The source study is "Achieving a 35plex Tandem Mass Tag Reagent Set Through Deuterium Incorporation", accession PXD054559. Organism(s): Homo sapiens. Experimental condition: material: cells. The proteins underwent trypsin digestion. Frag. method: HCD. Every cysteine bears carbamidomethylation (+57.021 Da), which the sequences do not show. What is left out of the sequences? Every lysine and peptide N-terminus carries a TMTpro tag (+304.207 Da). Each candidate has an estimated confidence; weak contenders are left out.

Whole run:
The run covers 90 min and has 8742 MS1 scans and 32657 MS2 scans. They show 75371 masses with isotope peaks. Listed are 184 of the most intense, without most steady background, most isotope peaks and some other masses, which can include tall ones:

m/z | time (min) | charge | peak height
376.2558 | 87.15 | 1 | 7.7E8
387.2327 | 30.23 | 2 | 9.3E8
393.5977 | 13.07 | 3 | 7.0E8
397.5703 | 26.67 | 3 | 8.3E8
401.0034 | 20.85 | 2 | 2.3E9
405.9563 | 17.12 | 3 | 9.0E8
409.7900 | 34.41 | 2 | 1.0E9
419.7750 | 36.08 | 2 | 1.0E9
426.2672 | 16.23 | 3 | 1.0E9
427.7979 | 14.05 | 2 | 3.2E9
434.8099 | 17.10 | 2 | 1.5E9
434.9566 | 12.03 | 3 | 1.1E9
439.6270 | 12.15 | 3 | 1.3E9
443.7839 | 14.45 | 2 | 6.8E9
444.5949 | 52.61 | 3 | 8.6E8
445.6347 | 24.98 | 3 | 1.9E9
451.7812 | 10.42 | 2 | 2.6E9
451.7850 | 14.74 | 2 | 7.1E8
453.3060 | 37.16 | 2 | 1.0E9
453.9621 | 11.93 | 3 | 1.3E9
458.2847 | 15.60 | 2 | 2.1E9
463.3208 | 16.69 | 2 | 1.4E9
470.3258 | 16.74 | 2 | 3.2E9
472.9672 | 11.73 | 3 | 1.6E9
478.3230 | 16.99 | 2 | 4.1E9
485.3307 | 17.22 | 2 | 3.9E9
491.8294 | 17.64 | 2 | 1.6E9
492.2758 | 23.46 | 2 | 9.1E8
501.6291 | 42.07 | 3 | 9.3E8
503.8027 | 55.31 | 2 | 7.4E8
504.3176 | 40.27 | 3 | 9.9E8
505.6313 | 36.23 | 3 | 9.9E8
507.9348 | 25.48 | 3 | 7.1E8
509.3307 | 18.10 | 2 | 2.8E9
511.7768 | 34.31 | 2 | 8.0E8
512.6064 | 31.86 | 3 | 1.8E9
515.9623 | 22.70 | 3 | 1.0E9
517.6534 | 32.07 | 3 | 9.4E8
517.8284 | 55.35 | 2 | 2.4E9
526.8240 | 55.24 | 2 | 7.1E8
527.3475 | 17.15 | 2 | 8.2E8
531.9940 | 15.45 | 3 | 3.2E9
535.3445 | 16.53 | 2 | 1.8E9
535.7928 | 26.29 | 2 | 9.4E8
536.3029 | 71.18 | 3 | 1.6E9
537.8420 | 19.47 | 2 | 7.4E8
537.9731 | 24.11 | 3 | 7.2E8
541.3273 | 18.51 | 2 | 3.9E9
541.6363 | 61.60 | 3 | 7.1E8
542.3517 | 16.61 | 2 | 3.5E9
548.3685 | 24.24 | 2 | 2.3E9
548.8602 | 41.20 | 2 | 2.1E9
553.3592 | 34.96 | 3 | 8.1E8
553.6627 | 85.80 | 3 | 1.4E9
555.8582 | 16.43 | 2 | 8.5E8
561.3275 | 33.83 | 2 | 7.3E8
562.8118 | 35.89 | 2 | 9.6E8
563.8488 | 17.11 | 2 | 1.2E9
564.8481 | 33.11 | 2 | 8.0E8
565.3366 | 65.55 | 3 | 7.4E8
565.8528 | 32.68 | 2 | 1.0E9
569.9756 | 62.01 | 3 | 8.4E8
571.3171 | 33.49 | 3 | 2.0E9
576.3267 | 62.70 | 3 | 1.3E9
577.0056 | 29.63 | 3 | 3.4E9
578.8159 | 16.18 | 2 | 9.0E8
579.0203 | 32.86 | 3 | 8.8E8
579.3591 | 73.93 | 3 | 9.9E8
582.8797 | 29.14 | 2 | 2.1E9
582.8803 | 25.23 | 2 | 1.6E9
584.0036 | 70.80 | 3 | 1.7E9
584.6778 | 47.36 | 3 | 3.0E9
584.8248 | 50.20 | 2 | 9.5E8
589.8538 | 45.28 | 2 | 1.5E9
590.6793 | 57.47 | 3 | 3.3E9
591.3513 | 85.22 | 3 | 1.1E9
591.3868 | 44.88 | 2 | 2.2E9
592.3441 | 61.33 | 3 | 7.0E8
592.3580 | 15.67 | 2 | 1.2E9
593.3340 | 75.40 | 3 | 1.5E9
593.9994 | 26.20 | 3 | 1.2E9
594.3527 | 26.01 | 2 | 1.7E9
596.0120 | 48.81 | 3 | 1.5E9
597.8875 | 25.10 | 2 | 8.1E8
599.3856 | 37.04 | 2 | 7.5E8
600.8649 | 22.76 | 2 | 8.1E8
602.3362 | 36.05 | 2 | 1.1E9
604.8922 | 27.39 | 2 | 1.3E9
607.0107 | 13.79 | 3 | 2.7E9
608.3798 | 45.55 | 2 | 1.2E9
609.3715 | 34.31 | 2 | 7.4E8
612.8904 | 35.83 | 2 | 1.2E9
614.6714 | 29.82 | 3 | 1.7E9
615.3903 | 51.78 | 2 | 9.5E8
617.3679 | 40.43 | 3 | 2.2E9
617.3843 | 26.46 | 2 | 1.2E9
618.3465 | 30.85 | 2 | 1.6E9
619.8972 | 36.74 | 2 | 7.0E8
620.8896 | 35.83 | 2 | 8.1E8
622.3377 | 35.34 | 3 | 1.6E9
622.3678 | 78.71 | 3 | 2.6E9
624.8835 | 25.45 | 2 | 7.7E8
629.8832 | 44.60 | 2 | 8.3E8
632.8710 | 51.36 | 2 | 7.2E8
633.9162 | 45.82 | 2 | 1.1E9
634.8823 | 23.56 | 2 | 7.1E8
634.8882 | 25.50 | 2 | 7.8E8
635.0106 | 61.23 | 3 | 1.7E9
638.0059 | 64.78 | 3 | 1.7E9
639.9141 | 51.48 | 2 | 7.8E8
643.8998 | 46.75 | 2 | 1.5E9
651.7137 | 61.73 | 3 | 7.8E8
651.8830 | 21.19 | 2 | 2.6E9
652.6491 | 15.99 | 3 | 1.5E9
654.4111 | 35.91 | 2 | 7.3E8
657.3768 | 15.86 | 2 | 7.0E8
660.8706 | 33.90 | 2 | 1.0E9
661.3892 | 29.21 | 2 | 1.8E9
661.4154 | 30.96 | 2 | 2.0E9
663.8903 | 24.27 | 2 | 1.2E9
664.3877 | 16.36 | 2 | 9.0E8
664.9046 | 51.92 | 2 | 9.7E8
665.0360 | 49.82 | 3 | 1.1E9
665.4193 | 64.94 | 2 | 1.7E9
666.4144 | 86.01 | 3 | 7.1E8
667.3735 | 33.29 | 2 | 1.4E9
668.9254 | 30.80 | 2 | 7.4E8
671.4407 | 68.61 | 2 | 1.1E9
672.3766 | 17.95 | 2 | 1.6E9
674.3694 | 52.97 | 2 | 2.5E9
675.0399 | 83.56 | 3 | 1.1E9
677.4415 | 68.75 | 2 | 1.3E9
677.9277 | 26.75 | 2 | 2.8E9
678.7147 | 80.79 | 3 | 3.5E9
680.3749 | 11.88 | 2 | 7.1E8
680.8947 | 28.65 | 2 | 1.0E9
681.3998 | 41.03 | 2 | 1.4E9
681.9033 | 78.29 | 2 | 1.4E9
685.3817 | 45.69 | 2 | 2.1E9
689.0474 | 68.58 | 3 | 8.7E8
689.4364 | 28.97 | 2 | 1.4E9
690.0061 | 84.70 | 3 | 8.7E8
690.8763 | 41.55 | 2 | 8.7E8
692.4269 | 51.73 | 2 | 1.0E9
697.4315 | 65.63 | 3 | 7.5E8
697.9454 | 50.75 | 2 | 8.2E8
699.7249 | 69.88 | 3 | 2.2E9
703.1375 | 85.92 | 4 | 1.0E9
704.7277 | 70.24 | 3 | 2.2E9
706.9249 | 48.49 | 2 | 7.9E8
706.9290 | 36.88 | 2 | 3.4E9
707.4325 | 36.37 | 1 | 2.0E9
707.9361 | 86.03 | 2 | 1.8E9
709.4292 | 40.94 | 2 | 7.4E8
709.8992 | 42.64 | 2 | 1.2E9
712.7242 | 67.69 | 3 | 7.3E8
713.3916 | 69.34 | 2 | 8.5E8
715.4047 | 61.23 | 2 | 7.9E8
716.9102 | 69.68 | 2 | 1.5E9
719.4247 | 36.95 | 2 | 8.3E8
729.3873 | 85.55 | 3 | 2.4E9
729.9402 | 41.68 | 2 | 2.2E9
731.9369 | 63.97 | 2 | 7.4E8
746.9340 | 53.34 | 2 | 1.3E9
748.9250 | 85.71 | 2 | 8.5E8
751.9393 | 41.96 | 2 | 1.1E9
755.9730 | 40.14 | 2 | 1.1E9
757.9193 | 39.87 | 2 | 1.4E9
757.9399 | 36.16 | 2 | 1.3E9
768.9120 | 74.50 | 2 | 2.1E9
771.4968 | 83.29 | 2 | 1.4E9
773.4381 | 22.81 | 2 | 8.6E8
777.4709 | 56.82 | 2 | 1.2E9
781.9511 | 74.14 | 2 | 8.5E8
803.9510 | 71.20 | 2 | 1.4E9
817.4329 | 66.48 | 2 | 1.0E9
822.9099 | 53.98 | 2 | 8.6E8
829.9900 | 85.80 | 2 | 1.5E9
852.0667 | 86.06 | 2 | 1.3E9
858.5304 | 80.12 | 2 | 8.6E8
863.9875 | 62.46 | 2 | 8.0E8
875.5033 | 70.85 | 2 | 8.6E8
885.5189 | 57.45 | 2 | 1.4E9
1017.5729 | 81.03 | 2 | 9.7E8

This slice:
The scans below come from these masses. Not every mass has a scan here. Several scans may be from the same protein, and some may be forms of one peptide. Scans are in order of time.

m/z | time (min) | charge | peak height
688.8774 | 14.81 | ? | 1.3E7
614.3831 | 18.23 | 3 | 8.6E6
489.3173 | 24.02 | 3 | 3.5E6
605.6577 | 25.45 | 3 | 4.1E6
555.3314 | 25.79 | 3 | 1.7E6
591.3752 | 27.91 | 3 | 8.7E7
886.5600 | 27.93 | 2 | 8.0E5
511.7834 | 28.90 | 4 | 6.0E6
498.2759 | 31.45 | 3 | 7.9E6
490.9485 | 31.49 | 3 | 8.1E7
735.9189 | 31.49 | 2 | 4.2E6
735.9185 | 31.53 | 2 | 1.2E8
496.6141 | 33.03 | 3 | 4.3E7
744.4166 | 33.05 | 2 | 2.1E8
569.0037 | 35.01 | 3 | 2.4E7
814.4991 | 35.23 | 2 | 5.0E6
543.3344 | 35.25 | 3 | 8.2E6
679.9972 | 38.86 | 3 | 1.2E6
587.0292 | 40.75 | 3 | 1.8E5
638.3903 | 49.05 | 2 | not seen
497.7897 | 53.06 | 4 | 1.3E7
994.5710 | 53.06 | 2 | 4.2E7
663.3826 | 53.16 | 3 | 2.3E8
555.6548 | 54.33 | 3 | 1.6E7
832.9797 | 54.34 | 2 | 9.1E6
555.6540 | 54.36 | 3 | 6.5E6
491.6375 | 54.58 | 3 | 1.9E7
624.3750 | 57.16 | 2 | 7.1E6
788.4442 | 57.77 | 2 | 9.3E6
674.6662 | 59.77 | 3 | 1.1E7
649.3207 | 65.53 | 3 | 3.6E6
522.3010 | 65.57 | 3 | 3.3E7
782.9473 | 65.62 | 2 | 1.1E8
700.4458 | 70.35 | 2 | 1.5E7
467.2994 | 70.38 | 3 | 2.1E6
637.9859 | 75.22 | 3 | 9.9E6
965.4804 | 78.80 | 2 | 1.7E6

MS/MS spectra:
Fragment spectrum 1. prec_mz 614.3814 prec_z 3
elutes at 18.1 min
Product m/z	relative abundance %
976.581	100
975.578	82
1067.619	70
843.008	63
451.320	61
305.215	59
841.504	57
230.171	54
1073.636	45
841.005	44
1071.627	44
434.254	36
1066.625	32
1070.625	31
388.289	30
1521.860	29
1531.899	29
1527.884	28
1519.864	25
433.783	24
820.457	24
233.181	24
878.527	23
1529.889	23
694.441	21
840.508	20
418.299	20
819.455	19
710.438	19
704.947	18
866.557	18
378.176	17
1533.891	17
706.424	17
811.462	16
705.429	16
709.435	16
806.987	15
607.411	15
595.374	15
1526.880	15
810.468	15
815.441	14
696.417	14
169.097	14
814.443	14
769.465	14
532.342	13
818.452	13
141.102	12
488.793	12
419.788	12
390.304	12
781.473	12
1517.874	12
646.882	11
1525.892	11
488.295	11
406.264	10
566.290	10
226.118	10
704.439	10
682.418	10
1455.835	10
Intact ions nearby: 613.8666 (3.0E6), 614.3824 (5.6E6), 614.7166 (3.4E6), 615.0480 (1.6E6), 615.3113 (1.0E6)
Fragment annotation:
451.320 → y1 +K
607.411 → y3 +GV
694.441 → y4 +S
781.473 → y5 +S
878.527 → y6 +P
975.578 → y7 +P
488.295 → y7++
704.439 → y8++ +K
434.254 → b1 +E
866.557 → b2 +K
433.783 → b2++
406.264 → a1
305.215 → cleaved tag
488.793 → y7++ iso1
976.581 → y7 iso1
Interpretation: EKPPSSGVK
Estimated confidence: very high, 99%
Protein: Elongin-A (ELOA, Q14241)

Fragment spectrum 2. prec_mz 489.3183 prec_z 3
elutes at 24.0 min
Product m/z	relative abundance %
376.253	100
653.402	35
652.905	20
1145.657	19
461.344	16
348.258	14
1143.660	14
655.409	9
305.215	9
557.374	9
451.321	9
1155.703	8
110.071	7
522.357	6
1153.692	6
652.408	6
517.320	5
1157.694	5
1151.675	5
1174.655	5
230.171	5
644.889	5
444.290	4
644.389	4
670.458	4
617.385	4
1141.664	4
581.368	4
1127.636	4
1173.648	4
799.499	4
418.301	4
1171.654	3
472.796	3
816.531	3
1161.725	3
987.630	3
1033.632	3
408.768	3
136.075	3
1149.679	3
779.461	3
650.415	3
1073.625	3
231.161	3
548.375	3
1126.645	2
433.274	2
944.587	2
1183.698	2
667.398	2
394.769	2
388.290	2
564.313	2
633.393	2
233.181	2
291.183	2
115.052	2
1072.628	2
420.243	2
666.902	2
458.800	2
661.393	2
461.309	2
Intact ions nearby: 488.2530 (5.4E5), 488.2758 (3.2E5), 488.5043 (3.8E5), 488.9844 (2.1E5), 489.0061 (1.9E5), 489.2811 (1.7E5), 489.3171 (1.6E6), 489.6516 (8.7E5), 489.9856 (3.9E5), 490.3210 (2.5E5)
Fragment annotation:
451.321 → y1 +K
522.357 → y2 +A
650.415 → y3 +Q
779.461 → y4 +E
231.161 → b1++ +R
816.531 → b4 +LIE
408.768 → b4++
944.587 → b5 +Q
472.796 → b5++
633.393 → y3-NH3
557.374 → b2-NH3
670.458 → b3-NH3
799.499 → b4-NH3
305.215 → cleaved tag
Interpretation: RLIEQAK
Estimated confidence: moderate, 80%
Close rivals: RLLEQAK - very low, 10%
Protein: Copper homeostasis protein cutC homolog (CUTC, Q9NTM9) (or a close relative)

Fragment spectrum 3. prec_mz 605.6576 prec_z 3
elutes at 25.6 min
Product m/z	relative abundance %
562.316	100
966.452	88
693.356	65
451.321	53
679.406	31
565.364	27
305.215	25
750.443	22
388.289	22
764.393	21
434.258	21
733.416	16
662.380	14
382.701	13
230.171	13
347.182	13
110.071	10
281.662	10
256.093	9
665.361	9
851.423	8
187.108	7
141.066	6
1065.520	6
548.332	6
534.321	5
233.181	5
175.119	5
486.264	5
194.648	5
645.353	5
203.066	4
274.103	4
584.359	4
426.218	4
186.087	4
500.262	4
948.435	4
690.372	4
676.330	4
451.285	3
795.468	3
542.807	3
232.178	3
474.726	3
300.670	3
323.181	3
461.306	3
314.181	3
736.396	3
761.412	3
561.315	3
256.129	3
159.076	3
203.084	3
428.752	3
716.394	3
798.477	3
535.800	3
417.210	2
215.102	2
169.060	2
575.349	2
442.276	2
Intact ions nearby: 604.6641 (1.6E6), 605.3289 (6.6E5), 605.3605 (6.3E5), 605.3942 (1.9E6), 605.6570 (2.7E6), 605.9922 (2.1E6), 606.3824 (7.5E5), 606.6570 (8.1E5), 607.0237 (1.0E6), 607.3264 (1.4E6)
Fragment annotation:
451.321 → y1 +K
565.364 → y2 +N
679.406 → y3 +N
750.443 → y4 +A
434.258 → b1 +E
562.316 → b2 +Q
693.356 → b3 +M
764.393 → b4 +A
851.423 → b5 +S
966.452 → b6 +D
1065.520 → b7 +V
548.332 → y2-NH3
662.380 → y3-NH3
733.416 → y4-NH3
676.330 → b3-NH3
948.435 → b6-H2O
534.321 → a2
665.361 → a3
736.396 → a4
141.066 → int(AS-H2O)
159.076 → int(AS)
186.087 → int(AN)
187.108 → int(DV-CO)
203.066 → int(SD)
203.084 → int(MA)
215.102 → int(DV)
256.093 → int(ASD-H2O)
274.103 → int(ASD)
305.215 → cleaved tag
Interpretation: EQMASDVANNK
Estimated confidence: very high, 99%
Protein: DNA (cytosine-5)-methyltransferase 3B (DNMT3B, Q9UBC3)

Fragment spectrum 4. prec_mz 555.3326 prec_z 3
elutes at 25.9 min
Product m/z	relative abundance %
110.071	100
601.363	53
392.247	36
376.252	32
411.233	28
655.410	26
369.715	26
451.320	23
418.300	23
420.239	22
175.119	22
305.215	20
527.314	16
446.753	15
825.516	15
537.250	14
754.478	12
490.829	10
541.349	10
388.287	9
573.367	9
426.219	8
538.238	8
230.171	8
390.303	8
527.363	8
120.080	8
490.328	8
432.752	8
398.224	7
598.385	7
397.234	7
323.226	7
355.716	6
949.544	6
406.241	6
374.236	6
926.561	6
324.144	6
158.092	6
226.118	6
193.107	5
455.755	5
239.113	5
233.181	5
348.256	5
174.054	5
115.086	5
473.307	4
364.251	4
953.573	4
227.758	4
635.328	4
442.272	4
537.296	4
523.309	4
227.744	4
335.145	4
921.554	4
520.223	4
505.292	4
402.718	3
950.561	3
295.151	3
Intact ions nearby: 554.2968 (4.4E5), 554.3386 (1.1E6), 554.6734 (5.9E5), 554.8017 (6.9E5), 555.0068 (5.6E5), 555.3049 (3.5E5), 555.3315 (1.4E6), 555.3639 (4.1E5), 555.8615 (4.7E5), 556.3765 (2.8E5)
Fragment annotation:
451.320 → y1 +K
598.385 → y2 +F
655.410 → y3 +G
754.478 → y4 +V
825.516 → y5 +A
926.561 → y6 +T
376.252 → b1 +A
473.307 → b2 +P
601.363 → b3 +Q
369.715 → b4++ +H
420.239 → b5++ +T
455.755 → b6++ +A
505.292 → b7++ +V
523.309 → y7-H2O++
411.233 → b5-H2O++
446.753 → b6-H2O++
348.256 → a1
573.367 → a3
226.118 → int(PQ)
239.113 → int(HT)
110.071 → imm. H
120.080 → imm. F
305.215 → cleaved tag
Interpretation: APQHTAVGFK
Estimated confidence: very high, 99%
Protein: 26S proteasome non-ATPase regulatory subunit 3 (PSMD3, O43242)

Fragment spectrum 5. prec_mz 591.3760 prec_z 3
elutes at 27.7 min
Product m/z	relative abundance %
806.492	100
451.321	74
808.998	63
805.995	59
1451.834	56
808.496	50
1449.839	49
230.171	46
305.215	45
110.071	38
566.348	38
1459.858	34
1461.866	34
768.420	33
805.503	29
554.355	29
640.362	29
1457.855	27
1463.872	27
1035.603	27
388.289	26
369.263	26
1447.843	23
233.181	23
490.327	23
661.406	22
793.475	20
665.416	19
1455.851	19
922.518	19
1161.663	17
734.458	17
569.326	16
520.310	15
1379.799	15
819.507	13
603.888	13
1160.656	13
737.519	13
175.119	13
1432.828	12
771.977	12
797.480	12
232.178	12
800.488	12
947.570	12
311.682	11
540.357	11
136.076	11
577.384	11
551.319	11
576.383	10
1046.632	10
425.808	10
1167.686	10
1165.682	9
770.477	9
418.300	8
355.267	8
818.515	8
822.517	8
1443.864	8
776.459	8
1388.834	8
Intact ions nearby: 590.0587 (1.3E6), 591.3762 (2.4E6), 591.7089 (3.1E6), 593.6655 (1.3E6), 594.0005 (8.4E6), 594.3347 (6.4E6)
Fragment annotation:
451.321 → y1 +K
566.348 → y2 +D
665.416 → y3 +V
793.475 → y4 +Q
922.518 → y5 +E
1035.603 → y6 +I
737.519 → b1 +K
369.263 → b1++
425.808 → b2++ +I
490.327 → b3++ +E
554.355 → b4++ +Q
603.888 → b5++ +V
661.406 → b6++ +D
305.215 → cleaved tag
Interpretation: KIEQVDK
Estimated confidence: very high, 99%
Protein: Nucleolar protein 58 (NOP58, Q9Y2X3)

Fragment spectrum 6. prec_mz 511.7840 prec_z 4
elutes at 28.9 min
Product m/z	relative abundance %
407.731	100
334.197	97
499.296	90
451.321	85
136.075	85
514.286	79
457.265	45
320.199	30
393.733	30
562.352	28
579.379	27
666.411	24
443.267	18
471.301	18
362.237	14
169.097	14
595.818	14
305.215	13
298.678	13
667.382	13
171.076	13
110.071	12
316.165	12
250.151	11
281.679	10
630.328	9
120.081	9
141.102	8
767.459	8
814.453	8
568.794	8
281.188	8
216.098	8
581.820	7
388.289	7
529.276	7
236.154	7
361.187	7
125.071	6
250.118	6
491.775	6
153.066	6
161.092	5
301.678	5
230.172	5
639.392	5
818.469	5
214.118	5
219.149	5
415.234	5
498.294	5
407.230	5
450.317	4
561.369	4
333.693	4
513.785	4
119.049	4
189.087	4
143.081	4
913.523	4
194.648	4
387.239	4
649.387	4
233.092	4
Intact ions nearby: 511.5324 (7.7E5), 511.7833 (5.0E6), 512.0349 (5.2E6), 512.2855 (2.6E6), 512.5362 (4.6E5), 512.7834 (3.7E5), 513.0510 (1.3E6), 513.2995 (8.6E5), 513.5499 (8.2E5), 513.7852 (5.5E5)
Fragment annotation: -
Interpretation: unassigned

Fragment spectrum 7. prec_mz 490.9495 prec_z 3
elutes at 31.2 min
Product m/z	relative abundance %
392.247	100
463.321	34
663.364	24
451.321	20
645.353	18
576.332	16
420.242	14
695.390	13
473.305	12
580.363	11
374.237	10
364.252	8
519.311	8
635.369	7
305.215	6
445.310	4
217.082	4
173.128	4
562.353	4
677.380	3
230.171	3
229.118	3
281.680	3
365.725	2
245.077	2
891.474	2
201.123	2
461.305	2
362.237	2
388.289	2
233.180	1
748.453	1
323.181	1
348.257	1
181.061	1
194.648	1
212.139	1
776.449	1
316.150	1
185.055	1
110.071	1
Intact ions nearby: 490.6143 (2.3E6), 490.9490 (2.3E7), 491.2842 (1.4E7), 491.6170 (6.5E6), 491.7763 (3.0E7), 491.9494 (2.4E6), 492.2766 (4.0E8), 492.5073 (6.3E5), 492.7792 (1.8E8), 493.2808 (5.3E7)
Fragment annotation:
451.321 → y1 +K
580.363 → y2 +E
695.390 → y3 +D
420.242 → b1 +D
519.311 → b2 +V
576.332 → b3 +G
663.364 → b4 +S
776.449 → b5 +L
891.474 → b6 +D
562.353 → y2-H2O
281.680 → y2-H2O++
677.380 → y3-H2O
645.353 → b4-H2O
392.247 → a1
635.369 → a4
748.453 → a5
173.128 → int(SL-CO)
201.123 → int(SL)
217.082 → int(DE-CO)
229.118 → int(LD)
245.077 → int(DE)
316.150 → int(SLD)
305.215 → cleaved tag
Interpretation: DVGSLDEK
Estimated confidence: very high, 99%
Protein: Protein S100-A13 (S100A13, Q99584)

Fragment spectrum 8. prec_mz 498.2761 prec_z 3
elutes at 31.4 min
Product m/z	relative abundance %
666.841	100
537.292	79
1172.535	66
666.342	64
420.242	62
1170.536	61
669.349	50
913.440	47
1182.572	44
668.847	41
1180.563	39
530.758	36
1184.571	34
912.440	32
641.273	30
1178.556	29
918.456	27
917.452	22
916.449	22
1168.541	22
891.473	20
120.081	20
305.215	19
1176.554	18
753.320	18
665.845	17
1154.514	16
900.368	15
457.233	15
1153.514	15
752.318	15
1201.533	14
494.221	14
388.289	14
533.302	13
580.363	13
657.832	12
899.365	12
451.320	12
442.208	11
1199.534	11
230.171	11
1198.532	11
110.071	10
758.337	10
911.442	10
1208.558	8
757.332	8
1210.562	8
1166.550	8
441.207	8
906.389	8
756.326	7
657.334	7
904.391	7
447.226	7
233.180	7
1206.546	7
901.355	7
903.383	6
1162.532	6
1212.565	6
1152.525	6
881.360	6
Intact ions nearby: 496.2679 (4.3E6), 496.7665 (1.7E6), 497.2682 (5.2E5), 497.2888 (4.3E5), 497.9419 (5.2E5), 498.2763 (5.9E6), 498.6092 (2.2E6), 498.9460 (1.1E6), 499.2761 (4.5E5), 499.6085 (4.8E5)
Fragment annotation: -
Interpretation: unassigned

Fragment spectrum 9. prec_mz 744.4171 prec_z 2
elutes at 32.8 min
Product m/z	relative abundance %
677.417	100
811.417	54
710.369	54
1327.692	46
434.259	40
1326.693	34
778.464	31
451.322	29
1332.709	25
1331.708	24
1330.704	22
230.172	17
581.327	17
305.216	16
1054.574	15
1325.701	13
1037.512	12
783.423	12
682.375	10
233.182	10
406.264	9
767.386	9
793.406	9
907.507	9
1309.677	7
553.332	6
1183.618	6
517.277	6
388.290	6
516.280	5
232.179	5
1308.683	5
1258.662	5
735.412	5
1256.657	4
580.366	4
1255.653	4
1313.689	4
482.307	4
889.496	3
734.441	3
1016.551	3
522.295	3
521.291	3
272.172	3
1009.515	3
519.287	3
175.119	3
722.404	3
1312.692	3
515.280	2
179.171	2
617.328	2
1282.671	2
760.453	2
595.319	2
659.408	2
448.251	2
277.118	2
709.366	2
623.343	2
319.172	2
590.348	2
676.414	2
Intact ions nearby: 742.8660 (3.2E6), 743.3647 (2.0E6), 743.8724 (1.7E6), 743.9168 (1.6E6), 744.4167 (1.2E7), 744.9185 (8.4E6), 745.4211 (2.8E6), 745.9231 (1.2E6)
Fragment annotation:
451.322 → y1 +K
580.366 → y2 +E
677.417 → y3 +P
778.464 → y4 +T
907.507 → y5 +E
1054.574 → y6 +F
434.259 → b1 +E
581.327 → b2 +F
710.369 → b3 +E
811.417 → b4 +T
1037.512 → b6 +PE
659.408 → y3-H2O
760.453 → y4-H2O
889.496 → y5-H2O
793.406 → b4-H2O
406.264 → a1
553.332 → a2
682.375 → a3
783.423 → a4
1009.515 → a6
735.412 → parent-H2O++
277.118 → int(FE)
305.216 → cleaved tag
Interpretation: EFETPEK
Estimated confidence: very high, 99%
Protein: Nucleolar protein 58 (NOP58, Q9Y2X3)

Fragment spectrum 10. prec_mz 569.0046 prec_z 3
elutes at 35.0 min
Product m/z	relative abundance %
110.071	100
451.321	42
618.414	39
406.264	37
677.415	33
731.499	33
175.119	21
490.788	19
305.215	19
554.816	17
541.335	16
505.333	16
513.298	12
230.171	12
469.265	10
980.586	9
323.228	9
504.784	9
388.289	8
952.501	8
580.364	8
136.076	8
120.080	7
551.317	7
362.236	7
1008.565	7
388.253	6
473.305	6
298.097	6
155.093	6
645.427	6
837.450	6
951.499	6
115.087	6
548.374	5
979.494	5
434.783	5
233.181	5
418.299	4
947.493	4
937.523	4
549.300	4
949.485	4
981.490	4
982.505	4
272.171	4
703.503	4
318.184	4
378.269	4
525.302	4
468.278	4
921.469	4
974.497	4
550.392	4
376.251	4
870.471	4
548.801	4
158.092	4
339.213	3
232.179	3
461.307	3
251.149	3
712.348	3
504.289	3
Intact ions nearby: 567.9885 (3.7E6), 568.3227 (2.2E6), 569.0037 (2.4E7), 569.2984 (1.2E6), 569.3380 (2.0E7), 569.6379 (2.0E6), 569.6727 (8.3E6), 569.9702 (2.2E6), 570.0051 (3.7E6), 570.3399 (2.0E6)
Fragment annotation:
451.321 → y1 +K
580.364 → y2 +E
677.415 → y3 +P
339.213 → y3++
837.450 → y4 +C
974.497 → y5 +H
406.264 → b1 +T
505.333 → b2 +V
618.414 → b3 +L
731.499 → b4 +I
434.783 → b5++ +H
378.269 → a1
703.503 → a4
251.149 → int(IH)
298.097 → int(HC)
110.071 → imm. H
305.215 → cleaved tag
Interpretation: TVLIHCPEK
Estimated confidence: very high, 99%
Protein: Poly(A) RNA polymerase, mitochondrial (MTPAP, Q9NVV4)

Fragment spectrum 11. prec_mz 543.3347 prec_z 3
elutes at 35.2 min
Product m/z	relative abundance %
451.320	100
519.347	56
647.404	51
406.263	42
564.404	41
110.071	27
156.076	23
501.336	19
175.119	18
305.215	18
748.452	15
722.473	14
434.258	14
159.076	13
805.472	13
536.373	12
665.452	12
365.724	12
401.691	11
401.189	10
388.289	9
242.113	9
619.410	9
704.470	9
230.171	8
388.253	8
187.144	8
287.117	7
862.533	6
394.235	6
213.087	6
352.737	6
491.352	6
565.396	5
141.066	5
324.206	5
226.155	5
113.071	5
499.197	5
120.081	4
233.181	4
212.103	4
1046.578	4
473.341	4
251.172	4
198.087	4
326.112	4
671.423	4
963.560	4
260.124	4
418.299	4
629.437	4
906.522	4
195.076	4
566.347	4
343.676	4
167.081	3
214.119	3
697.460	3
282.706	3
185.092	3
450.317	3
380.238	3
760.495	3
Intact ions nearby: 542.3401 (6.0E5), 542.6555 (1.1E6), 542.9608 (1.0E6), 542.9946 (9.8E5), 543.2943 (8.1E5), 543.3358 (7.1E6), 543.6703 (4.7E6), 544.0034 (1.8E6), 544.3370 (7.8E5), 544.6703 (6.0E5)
Fragment annotation:
451.320 → y1 +K
564.404 → y2 +L
282.706 → y2++
665.452 → y3 +T
722.473 → y4 +G
406.263 → b1 +T
519.347 → b2 +L
647.404 → b3 +Q
748.452 → b4 +T
805.472 → b5 +G
906.522 → b6 +T
704.470 → y4-H2O
352.737 → y4-H2O++
862.533 → y6-H2O
501.336 → b2-H2O
1046.578 → b8-H2O
491.352 → a2
619.410 → a3
141.066 → int(TG-H2O)
159.076 → int(TG)
242.113 → int(TGT-H2O)
260.124 → int(TGT)
305.215 → cleaved tag
Interpretation: TLQTGTGTLK
Estimated confidence: very high, 99%
Protein: Puromycin-sensitive aminopeptidase (NPEPPS, P55786) (or a close relative)

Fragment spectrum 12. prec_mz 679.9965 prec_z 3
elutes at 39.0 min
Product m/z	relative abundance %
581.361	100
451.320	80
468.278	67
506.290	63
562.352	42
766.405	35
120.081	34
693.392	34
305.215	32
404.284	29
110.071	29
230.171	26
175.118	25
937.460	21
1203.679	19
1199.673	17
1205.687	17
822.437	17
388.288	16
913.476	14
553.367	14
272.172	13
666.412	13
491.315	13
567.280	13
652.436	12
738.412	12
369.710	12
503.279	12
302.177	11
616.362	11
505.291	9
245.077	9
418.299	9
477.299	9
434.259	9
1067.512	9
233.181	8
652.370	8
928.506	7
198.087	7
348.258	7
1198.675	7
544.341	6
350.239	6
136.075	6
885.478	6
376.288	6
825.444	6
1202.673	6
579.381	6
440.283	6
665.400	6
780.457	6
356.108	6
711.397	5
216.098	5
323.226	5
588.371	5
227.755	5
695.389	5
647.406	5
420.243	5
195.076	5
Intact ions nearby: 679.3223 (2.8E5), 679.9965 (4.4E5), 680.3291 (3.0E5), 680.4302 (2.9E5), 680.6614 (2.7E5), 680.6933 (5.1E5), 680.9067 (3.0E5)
Fragment annotation:
451.320 → y1 +K
711.397 → y3 +EM
825.444 → y4 +N
404.284 → b1 +V
491.315 → b2 +S
562.352 → b3 +A
693.392 → b4 +M
822.437 → b5 +E
937.460 → b6 +D
544.341 → b3-H2O
376.288 → a1
665.400 → a4
305.215 → cleaved tag
Interpretation: VSAMEDEM[Oxidation]NEMK
Estimated confidence: very high, 98%
Protein: LINE-1 retrotransposable element ORF1 protein (L1RE1, Q9UN81)

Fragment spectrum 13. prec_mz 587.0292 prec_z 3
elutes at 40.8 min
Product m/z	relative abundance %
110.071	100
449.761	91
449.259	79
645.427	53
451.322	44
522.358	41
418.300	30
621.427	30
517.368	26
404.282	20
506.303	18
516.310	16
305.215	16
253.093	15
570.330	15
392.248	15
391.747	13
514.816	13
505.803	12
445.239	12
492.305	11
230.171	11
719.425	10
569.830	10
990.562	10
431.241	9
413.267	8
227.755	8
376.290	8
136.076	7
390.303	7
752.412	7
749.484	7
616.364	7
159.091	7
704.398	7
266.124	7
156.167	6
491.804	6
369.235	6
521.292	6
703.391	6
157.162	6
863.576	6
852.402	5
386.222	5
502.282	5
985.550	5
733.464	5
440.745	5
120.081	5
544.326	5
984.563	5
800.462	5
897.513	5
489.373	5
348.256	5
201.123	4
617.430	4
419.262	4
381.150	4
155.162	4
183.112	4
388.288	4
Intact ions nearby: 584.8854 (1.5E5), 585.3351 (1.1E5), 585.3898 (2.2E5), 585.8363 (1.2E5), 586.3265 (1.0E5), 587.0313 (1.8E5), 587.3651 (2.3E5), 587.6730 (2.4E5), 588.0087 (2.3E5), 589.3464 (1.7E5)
Fragment annotation:
451.322 → y1 +K
522.358 → y2 +A
621.427 → y3 +V
749.484 → y4 +Q
418.300 → b1 +L
517.368 → b2 +V
645.427 → b3 +Q
391.747 → b4++ +H
897.513 → b5 +D
449.259 → b5++
505.803 → b6++ +L
569.830 → b7++ +Q
440.745 → b5-NH3++
390.303 → a1
489.373 → a2
617.430 → a3
253.093 → int(HD)
266.124 → int(QH)
381.150 → int(QHD)
110.071 → imm. H
305.215 → cleaved tag
Interpretation: LVQHDLQVAK
Estimated confidence: very high, 99%
Protein: Coiled-coil domain-containing protein 50 (CCDC50, Q8IVM0)

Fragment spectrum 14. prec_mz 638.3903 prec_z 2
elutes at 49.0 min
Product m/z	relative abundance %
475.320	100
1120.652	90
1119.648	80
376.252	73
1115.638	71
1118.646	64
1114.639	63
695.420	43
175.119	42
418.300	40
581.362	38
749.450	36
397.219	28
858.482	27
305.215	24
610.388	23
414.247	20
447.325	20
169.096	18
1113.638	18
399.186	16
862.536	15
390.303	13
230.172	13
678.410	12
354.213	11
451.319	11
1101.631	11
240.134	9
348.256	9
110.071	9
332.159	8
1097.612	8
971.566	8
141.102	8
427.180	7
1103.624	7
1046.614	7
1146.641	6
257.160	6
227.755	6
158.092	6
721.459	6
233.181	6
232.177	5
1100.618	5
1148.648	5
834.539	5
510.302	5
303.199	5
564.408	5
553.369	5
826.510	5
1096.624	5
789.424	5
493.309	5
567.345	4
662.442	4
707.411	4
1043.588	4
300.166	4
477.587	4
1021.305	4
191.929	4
Fragment annotation:
175.119 → y1 +R
414.247 → y4 +PAA
695.420 → y7 +PAI
858.482 → y8 +Y
418.300 → b1 +L
581.362 → b2 +Y
678.410 → b3 +P
749.450 → b4 +A
862.536 → b5 +I
158.092 → y1-NH3
300.166 → y3-NH3
397.219 → y4-NH3
510.302 → y5-NH3
390.303 → a1
553.369 → a2
721.459 → a4
834.539 → a5
240.134 → int(PAA)
332.159 → int(YPA)
305.215 → cleaved tag
Interpretation: LYPAIPAAR
Estimated confidence: very high, 99%
Protein: DNA (cytosine-5)-methyltransferase 3B (DNMT3B, Q9UBC3)

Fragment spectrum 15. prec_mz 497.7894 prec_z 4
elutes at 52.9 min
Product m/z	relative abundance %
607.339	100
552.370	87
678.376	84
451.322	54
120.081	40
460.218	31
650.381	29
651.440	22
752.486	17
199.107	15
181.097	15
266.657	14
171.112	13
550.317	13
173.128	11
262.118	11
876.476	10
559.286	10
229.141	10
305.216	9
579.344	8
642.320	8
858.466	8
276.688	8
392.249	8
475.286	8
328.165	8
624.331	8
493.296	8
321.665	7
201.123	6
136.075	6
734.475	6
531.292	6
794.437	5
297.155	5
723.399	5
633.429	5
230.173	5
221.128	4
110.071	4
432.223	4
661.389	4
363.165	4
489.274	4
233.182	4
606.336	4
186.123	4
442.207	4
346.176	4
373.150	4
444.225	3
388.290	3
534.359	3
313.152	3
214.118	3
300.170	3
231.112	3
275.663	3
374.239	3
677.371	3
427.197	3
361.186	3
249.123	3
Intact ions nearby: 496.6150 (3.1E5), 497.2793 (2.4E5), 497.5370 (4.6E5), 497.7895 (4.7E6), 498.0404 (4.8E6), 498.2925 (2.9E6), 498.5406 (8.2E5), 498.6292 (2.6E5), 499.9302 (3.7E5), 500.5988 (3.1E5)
Fragment annotation:
451.322 → y1 +K
552.370 → y2 +T
276.688 → y2++
651.440 → y3 +V
752.486 → y4 +T
392.249 → b1 +S
493.296 → b2 +T
550.317 → b3 +G
607.339 → b4 +G
678.376 → b5 +A
876.476 → b7 +PT
534.359 → y2-H2O
633.429 → y3-H2O
734.475 → y4-H2O
475.286 → b2-H2O
858.466 → b7-H2O
579.344 → a4
650.381 → a5
171.112 → int(PT-CO)
173.128 → int(VT-CO)
181.097 → int(PT-H2O)
186.123 → int(NV-CO)
199.107 → int(PT)
201.123 → int(VT)
214.118 → int(NV)
221.128 → int(TF-CO)
231.112 → int(TF-H2O)
249.123 → int(TF)
262.118 → int(FN)
328.165 → int(PTF-H2O)
346.176 → int(PTF)
361.186 → int(FNV)
363.165 → int(TFN)
460.218 → int(PTFN)
559.286 → int(PTFNV)
120.081 → imm. F
305.216 → cleaved tag
Interpretation: STGGAPTFNVTVTK
Estimated confidence: very high, 99%
Protein: Profilin-1 (PFN1, P07737)

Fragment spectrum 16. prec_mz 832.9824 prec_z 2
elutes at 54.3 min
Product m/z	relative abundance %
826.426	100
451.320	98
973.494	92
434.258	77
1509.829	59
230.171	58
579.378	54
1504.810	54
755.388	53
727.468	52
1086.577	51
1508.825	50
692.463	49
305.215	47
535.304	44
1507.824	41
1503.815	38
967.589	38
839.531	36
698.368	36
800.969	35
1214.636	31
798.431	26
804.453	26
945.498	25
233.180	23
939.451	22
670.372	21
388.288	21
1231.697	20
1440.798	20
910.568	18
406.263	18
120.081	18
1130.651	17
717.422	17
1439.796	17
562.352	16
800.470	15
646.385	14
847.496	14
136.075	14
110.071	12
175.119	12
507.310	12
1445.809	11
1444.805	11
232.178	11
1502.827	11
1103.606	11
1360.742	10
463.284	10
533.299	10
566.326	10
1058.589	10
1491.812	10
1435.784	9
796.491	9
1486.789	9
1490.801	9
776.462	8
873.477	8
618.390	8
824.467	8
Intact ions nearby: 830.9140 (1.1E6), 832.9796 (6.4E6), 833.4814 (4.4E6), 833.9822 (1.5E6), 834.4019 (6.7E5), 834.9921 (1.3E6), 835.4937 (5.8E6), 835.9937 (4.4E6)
Fragment annotation:
451.320 → y1 +K
579.378 → y2 +Q
692.463 → y3 +L
839.531 → y4 +F
910.568 → y5 +A
967.589 → y6 +G
1130.651 → y7 +Y
1231.697 → y8 +T
434.258 → b1 +E
535.304 → b2 +T
698.368 → b3 +Y
755.388 → b4 +G
826.426 → b5 +A
973.494 → b6 +F
1086.577 → b7 +L
1214.636 → b8 +Q
562.352 → y2-NH3
406.263 → a1
507.310 → a2
670.372 → a3
798.431 → a5
945.498 → a6
1058.589 → a7
824.467 → parent-NH3++
120.081 → imm. F
136.075 → imm. Y
305.215 → cleaved tag
Interpretation: ETYGAFLQK
Estimated confidence: very high, 99%
Protein: Exocyst complex component 7 (EXOC7, Q9UPT5)

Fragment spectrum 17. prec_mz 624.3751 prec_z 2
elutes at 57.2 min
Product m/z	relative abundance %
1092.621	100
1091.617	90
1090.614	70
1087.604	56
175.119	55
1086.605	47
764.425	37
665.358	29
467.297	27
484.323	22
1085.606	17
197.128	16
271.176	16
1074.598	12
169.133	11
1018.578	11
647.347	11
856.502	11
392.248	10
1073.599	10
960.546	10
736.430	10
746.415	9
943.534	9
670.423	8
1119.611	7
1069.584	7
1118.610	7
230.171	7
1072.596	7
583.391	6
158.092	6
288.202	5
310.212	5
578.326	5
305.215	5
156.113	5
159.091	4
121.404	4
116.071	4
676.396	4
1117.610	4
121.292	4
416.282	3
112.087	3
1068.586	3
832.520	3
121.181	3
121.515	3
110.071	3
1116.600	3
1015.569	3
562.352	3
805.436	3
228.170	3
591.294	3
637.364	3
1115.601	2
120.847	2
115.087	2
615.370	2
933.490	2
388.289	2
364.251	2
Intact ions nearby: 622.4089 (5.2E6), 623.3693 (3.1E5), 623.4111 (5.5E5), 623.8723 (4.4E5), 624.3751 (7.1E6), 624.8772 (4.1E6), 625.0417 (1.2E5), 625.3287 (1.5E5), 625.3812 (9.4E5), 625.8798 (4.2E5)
Fragment annotation:
175.119 → y1 +R
288.202 → y2 +I
484.323 → y4 +PV
583.391 → y5 +V
670.423 → y6 +S
856.502 → y7 +W
392.248 → b1 +S
578.326 → b2 +W
665.358 → b3 +S
764.425 → b4 +V
960.546 → b6 +PV
158.092 → y1-NH3
271.176 → y2-NH3
467.297 → y4-NH3
647.347 → b3-H2O
746.415 → b4-H2O
364.251 → a1
637.364 → a3
736.430 → a4
615.370 → parent-H2O++
310.212 → int(PVI)
112.087 → imm. R-NH3
159.091 → imm. W
305.215 → cleaved tag
Interpretation: SWSVPVIR
Estimated confidence: very high, 99%
Protein: DNA (cytosine-5)-methyltransferase 3B (DNMT3B, Q9UBC3) (or a close relative)

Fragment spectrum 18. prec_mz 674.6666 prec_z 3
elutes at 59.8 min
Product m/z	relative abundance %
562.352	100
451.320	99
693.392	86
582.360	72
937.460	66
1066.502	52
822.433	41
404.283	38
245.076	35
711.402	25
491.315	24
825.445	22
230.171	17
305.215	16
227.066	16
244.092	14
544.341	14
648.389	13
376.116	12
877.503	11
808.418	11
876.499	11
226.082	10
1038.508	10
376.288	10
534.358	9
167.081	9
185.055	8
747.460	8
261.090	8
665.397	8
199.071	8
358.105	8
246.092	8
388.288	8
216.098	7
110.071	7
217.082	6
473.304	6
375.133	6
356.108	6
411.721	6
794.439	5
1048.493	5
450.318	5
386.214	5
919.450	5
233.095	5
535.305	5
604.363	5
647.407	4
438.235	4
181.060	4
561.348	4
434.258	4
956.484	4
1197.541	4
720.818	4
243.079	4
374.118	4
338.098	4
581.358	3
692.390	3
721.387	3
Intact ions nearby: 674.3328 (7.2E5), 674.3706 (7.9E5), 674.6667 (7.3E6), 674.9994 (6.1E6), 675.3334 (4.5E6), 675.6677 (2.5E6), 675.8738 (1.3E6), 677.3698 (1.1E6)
Relative to scan 12, the neutral mass is about 15.99 Da lighter. The peaks in common include that scan's b2, b3, b4, b5, b6, y1, y3 and y4.
Fragment annotation:
451.320 → y1 +K
582.360 → y2 +M
711.402 → y3 +E
825.445 → y4 +N
956.484 → y5 +M
404.283 → b1 +V
491.315 → b2 +S
562.352 → b3 +A
693.392 → b4 +M
822.433 → b5 +E
937.460 → b6 +D
1066.502 → b7 +E
1197.541 → b8 +M
808.418 → y4-NH3
473.304 → b2-H2O
544.341 → b3-H2O
919.450 → b6-H2O
1048.493 → b7-H2O
376.288 → a1
534.358 → a3
665.397 → a4
794.439 → a5
1038.508 → a7
216.098 → int(NE-CO)
217.082 → int(ED-CO)
226.082 → int(NE-H2O)
227.066 → int(ED-H2O)
233.095 → int(ME-CO)
243.079 → int(ME-H2O)
244.092 → int(NE)
245.076 → int(ED)
246.092 → int(MN)
261.090 → int(ME)
356.108 → int(EDE-H2O)
358.105 → int(MED-H2O)
374.118 → int(EDE)
375.133 → int(EMN)
376.116 → int(MED)
305.215 → cleaved tag
Interpretation: VSAMEDEMNEMK
Estimated confidence: very high, 99%
Protein: LINE-1 retrotransposable element ORF1 protein (L1RE1, Q9UN81)

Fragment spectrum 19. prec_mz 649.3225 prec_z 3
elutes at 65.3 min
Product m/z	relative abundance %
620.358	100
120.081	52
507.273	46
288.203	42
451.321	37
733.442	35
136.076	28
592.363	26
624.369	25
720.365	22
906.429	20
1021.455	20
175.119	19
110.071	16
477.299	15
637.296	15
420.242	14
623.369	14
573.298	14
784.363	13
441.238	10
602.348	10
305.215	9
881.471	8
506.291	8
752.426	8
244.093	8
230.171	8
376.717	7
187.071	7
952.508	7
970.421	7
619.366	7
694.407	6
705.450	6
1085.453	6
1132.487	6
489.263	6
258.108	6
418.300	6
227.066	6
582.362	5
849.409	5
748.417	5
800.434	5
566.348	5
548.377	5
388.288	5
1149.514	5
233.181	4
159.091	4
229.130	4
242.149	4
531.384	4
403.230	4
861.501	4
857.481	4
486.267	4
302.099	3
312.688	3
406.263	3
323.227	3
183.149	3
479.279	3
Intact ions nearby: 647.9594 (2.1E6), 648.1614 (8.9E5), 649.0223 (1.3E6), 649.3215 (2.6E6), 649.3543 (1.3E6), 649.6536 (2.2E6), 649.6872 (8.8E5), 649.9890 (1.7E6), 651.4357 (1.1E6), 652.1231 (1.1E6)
Fragment annotation:
175.119 → y1 +R
288.203 → y2 +L
403.230 → y3 +D
637.296 → y5 +SM[Oxidation]
784.363 → y6 +F
970.421 → y8 +GE
1085.453 → y9 +D
420.242 → b1 +D
507.273 → b2 +S
620.358 → b3 +L
733.442 → b4 +L
861.501 → b5 +Q
486.267 → y4-CH4SO
573.298 → y5-CH4SO
720.365 → y6-CH4SO
849.409 → y7-CH4SO
906.429 → y8-CH4SO
1021.455 → y9-CH4SO
1149.514 → y10-CH4SO
489.263 → b2-H2O
602.348 → b3-H2O
479.279 → a2
592.363 → a3
705.450 → a4
187.071 → int(GE)
242.149 → int(LQ)
244.093 → int(QD)
302.099 → int(DGE)
120.081 → imm. F
305.215 → cleaved tag
Interpretation: DSLLQDGEFSM[Oxidation]DLR
Estimated confidence: very high, 99%
Protein: Profilin-1 (PFN1, P07737)

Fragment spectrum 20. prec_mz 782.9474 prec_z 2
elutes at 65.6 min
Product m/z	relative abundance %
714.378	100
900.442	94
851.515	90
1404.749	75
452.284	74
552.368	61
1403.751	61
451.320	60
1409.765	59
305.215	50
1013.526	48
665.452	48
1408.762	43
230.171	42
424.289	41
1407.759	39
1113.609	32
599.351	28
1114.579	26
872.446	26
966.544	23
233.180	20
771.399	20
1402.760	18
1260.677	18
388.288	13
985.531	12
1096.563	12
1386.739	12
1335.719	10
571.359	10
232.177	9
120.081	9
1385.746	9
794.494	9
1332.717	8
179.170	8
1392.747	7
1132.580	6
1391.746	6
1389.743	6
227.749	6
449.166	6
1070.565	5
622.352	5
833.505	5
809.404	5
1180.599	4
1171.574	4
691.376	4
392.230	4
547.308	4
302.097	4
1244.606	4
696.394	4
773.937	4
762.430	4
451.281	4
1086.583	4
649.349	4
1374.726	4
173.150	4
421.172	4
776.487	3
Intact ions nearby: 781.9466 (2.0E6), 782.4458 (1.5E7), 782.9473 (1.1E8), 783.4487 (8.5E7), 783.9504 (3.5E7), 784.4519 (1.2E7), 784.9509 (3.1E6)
Fragment annotation:
451.320 → y1 +K
552.368 → y2 +T
665.452 → y3 +L
794.494 → y4 +E
851.515 → y5 +G
966.544 → y6 +D
1113.609 → y7 +F
452.284 → b1 +F
599.351 → b2 +F
714.378 → b3 +D
771.399 → b4 +G
900.442 → b5 +E
1013.526 → b6 +L
1114.579 → b7 +T
776.487 → y4-H2O
833.505 → y5-H2O
1096.563 → b7-H2O
424.289 → a1
571.359 → a2
872.446 → a5
985.531 → a6
1086.583 → a7
773.937 → parent-H2O++
302.097 → int(DGE)
449.166 → int(FDGE)
120.081 → imm. F
305.215 → cleaved tag
Interpretation: FFDGELTK
Estimated confidence: very high, 99%
Protein: Glucosamine-6-phosphate deaminase 1 (GNPDA1, P46926)

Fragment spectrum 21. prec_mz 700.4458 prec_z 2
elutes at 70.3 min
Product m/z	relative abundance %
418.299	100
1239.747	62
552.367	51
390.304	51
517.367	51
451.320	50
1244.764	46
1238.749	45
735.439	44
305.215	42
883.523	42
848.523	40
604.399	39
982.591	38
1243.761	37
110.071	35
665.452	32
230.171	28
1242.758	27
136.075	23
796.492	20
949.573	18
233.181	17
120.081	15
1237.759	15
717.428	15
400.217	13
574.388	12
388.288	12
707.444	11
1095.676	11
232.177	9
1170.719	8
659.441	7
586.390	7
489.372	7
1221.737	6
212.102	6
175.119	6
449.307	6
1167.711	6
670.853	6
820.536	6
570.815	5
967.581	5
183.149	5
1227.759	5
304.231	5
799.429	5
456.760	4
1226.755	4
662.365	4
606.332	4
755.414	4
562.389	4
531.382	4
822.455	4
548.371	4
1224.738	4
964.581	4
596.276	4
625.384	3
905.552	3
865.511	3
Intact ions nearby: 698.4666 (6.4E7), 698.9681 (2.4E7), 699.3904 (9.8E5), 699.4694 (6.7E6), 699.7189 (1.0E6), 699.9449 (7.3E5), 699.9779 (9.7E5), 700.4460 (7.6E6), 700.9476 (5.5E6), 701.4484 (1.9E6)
Fragment annotation:
451.320 → y1 +K
552.367 → y2 +T
665.452 → y3 +L
796.492 → y4 +M
883.523 → y5 +S
982.591 → y6 +V
418.299 → b1 +I
517.367 → b2 +V
604.399 → b3 +S
735.439 → b4 +M
848.523 → b5 +L
949.573 → b6 +T
865.511 → y5-H2O
964.581 → y6-H2O
586.390 → b3-H2O
717.428 → b4-H2O
390.304 → a1
489.372 → a2
707.444 → a4
305.215 → cleaved tag
Interpretation: IVSMLTK
Estimated confidence: very high, 99%
Protein: Caspase-3 (CASP3, P42574)

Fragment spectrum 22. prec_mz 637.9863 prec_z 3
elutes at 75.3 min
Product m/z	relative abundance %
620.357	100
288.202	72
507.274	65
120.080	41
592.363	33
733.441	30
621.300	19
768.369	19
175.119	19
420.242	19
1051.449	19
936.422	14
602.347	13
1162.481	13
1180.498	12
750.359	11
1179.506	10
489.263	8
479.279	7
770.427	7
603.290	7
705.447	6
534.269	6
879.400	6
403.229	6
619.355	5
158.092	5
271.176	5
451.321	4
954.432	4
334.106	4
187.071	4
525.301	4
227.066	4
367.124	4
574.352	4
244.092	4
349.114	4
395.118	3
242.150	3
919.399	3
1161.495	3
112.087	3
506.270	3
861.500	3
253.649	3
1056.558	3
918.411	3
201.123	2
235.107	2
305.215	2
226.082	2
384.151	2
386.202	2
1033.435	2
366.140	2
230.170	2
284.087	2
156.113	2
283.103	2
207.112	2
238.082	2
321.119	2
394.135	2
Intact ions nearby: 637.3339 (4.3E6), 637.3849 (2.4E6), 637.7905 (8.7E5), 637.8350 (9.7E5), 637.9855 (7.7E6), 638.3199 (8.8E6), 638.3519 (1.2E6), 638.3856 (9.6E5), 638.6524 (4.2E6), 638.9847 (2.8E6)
Relative to scan 19, the neutral mass is about 34.01 Da lighter. Shared peaks include scan 19's b1, b2, b3, b4, b5, y1, y2 and y3. Moved by the same mass: scan 19's y8 to 936.422, y9 to 1051.449.
Fragment annotation:
175.119 → y1 +R
288.202 → y2 +L
403.229 → y3 +D
534.269 → y4 +M
621.300 → y5 +S
768.369 → y6 +F
879.400 → y7 +E[Dehydrated]
936.422 → y8 +G
1051.449 → y9 +D
1179.506 → y10 +Q
420.242 → b1 +D
507.274 → b2 +S
620.357 → b3 +L
733.441 → b4 +L
861.500 → b5 +Q
158.092 → y1-NH3
271.176 → y2-NH3
386.202 → y3-NH3
603.290 → y5-H2O
750.359 → y6-H2O
918.411 → y8-H2O
919.399 → y8-NH3
1033.435 → y9-H2O
1161.495 → y10-H2O
1162.481 → y10-NH3
489.263 → b2-H2O
602.347 → b3-H2O
479.279 → a2
592.363 → a3
705.447 → a4
201.123 → int(SL)
207.112 → int(FS-CO)
235.107 → int(FS)
242.150 → int(LQ)
244.092 → int(QD)
284.087 → int(DGE[Dehydrated])
334.106 → int(SMD)
112.087 → imm. R-NH3
120.080 → imm. F
305.215 → cleaved tag
Interpretation: DSLLQDGE[Dehydrated]FSMDLR
Estimated confidence: high, 85%
Close rivals: another sequence or form - very low, 15%
Protein: Profilin-1 (PFN1, P07737)

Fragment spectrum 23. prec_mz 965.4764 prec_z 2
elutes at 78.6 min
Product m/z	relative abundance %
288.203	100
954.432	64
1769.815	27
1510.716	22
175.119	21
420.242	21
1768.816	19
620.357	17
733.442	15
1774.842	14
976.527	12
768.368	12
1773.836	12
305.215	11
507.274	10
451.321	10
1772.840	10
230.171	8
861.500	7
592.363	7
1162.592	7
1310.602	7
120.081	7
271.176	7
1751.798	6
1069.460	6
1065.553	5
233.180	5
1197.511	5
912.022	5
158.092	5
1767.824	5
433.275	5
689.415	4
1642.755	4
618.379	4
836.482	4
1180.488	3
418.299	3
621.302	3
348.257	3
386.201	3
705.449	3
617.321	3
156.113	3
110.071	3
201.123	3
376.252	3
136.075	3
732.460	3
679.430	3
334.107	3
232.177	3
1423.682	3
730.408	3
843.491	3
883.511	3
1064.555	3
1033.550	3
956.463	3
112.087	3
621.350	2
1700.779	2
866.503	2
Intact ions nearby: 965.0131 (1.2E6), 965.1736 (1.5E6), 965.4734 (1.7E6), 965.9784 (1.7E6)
Relative to scan 19, this peptide measures about 16.01 Da lighter. The peaks in common include that scan's b1, b2, b3, b4, b5, y1 and y2. Moved by the same mass: scan 19's y5 to 621.302, y6 to 768.368, y8 to 954.432, y9 to 1069.460.
Fragment annotation:
175.119 → y1 +R
288.203 → y2 +L
621.302 → y5 +SMD
768.368 → y6 +F
954.432 → y8 +GE
1069.460 → y9 +D
1197.511 → y10 +Q
1310.602 → y11 +L
1423.682 → y12 +L
1510.716 → y13 +S
420.242 → b1 +D
507.274 → b2 +S
620.357 → b3 +L
733.442 → b4 +L
861.500 → b5 +Q
976.527 → b6 +D
1033.550 → b7 +G
1162.592 → b8 +E
1642.755 → b12
158.092 → y1-NH3
271.176 → y2-NH3
386.201 → y3-NH3
1180.488 → y10-NH3
843.491 → b5-H2O
592.363 → a3
705.449 → a4
201.123 → int(SL)
334.107 → int(SMD)
112.087 → imm. R-NH3
120.081 → imm. F
305.215 → cleaved tag
Interpretation: DSLLQDGEFSMDLR
Estimated confidence: high, 90%
Protein: Profilin-1 (PFN1, P07737)

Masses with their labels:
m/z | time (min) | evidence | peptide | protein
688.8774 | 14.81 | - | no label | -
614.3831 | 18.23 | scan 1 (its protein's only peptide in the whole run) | EKPPSSGVK | ELOA (rests on one peptide)
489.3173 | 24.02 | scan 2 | RLIEQAK (I or L uncertain) | CUTC (or a close relative)
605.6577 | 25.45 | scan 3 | EQMASDVANNK | DNMT3B
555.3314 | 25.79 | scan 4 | APQHTAVGFK | PSMD3
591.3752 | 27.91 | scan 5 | KIEQVDK | NOP58
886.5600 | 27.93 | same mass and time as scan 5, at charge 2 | KIEQVDK | NOP58
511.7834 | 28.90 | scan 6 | no label | -
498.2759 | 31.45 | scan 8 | no label | -
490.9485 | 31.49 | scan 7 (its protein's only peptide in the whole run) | DVGSLDEK | S100A13 (rests on one peptide)
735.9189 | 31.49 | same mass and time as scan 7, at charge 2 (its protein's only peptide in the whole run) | DVGSLDEK | S100A13 (rests on one peptide)
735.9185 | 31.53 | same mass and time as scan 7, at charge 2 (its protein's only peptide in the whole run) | DVGSLDEK | S100A13 (rests on one peptide)
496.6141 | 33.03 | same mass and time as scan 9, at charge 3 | EFETPEK | NOP58
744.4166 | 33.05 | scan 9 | EFETPEK | NOP58
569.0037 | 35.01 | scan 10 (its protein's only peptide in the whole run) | TVLIHCPEK | MTPAP (rests on one peptide)
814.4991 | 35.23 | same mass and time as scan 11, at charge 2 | TLQTGTGTLK | NPEPPS (or a close relative)
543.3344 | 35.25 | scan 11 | TLQTGTGTLK | NPEPPS (or a close relative)
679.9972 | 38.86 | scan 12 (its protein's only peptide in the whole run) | VSAMEDEM[Oxidation]NEMK | L1RE1 (rests on one peptide)
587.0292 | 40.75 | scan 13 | LVQHDLQVAK | CCDC50
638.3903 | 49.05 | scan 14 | LYPAIPAAR | DNMT3B
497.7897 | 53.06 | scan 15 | STGGAPTFNVTVTK | PFN1
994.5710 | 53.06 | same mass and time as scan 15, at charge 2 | STGGAPTFNVTVTK | PFN1
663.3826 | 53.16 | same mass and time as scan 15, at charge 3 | STGGAPTFNVTVTK | PFN1
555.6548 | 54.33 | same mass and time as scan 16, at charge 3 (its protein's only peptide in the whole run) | ETYGAFLQK | EXOC7 (rests on one peptide)
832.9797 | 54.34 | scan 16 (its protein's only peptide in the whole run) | ETYGAFLQK | EXOC7 (rests on one peptide)
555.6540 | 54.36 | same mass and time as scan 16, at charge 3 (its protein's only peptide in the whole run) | ETYGAFLQK | EXOC7 (rests on one peptide)
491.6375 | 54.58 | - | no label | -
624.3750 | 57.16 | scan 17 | SWSVPVIR | DNMT3B (or a close relative)
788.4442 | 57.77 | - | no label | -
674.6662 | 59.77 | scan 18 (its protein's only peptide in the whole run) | VSAMEDEMNEMK | L1RE1 (rests on one peptide)
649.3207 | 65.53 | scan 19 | DSLLQDGEFSM[Oxidation]DLR | PFN1
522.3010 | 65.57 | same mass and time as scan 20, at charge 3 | FFDGELTK | GNPDA1
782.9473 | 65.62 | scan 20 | FFDGELTK | GNPDA1
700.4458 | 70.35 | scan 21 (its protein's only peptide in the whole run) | IVSMLTK | CASP3 (rests on one peptide)
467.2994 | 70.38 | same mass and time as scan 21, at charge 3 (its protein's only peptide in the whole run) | IVSMLTK | CASP3 (rests on one peptide)
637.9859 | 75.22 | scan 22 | DSLLQDGE[Dehydrated]FSMDLR | PFN1
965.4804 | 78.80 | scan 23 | DSLLQDGEFSMDLR | PFN1

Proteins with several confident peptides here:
- Scans 3, 14 and 17: 3 peptides of DNA (cytosine-5)-methyltransferase 3B (DNMT3B, Q9UBC3). These scans cover residues 418-428, 563-571 and 833-840 of its 853 residues. 1 of the peptides could also come from a close relative.
- Scans 5 and 9: 2 peptides of Nucleolar protein 58 (NOP58, Q9Y2X3). These scans cover residues 31-37 and 444-450 of its 529 residues.
- Scans 15, 19, 22 and 23: 2 peptides of Profilin-1 (PFN1, P07737). These scans cover residues 76-89 and 92-105 of its 140 residues.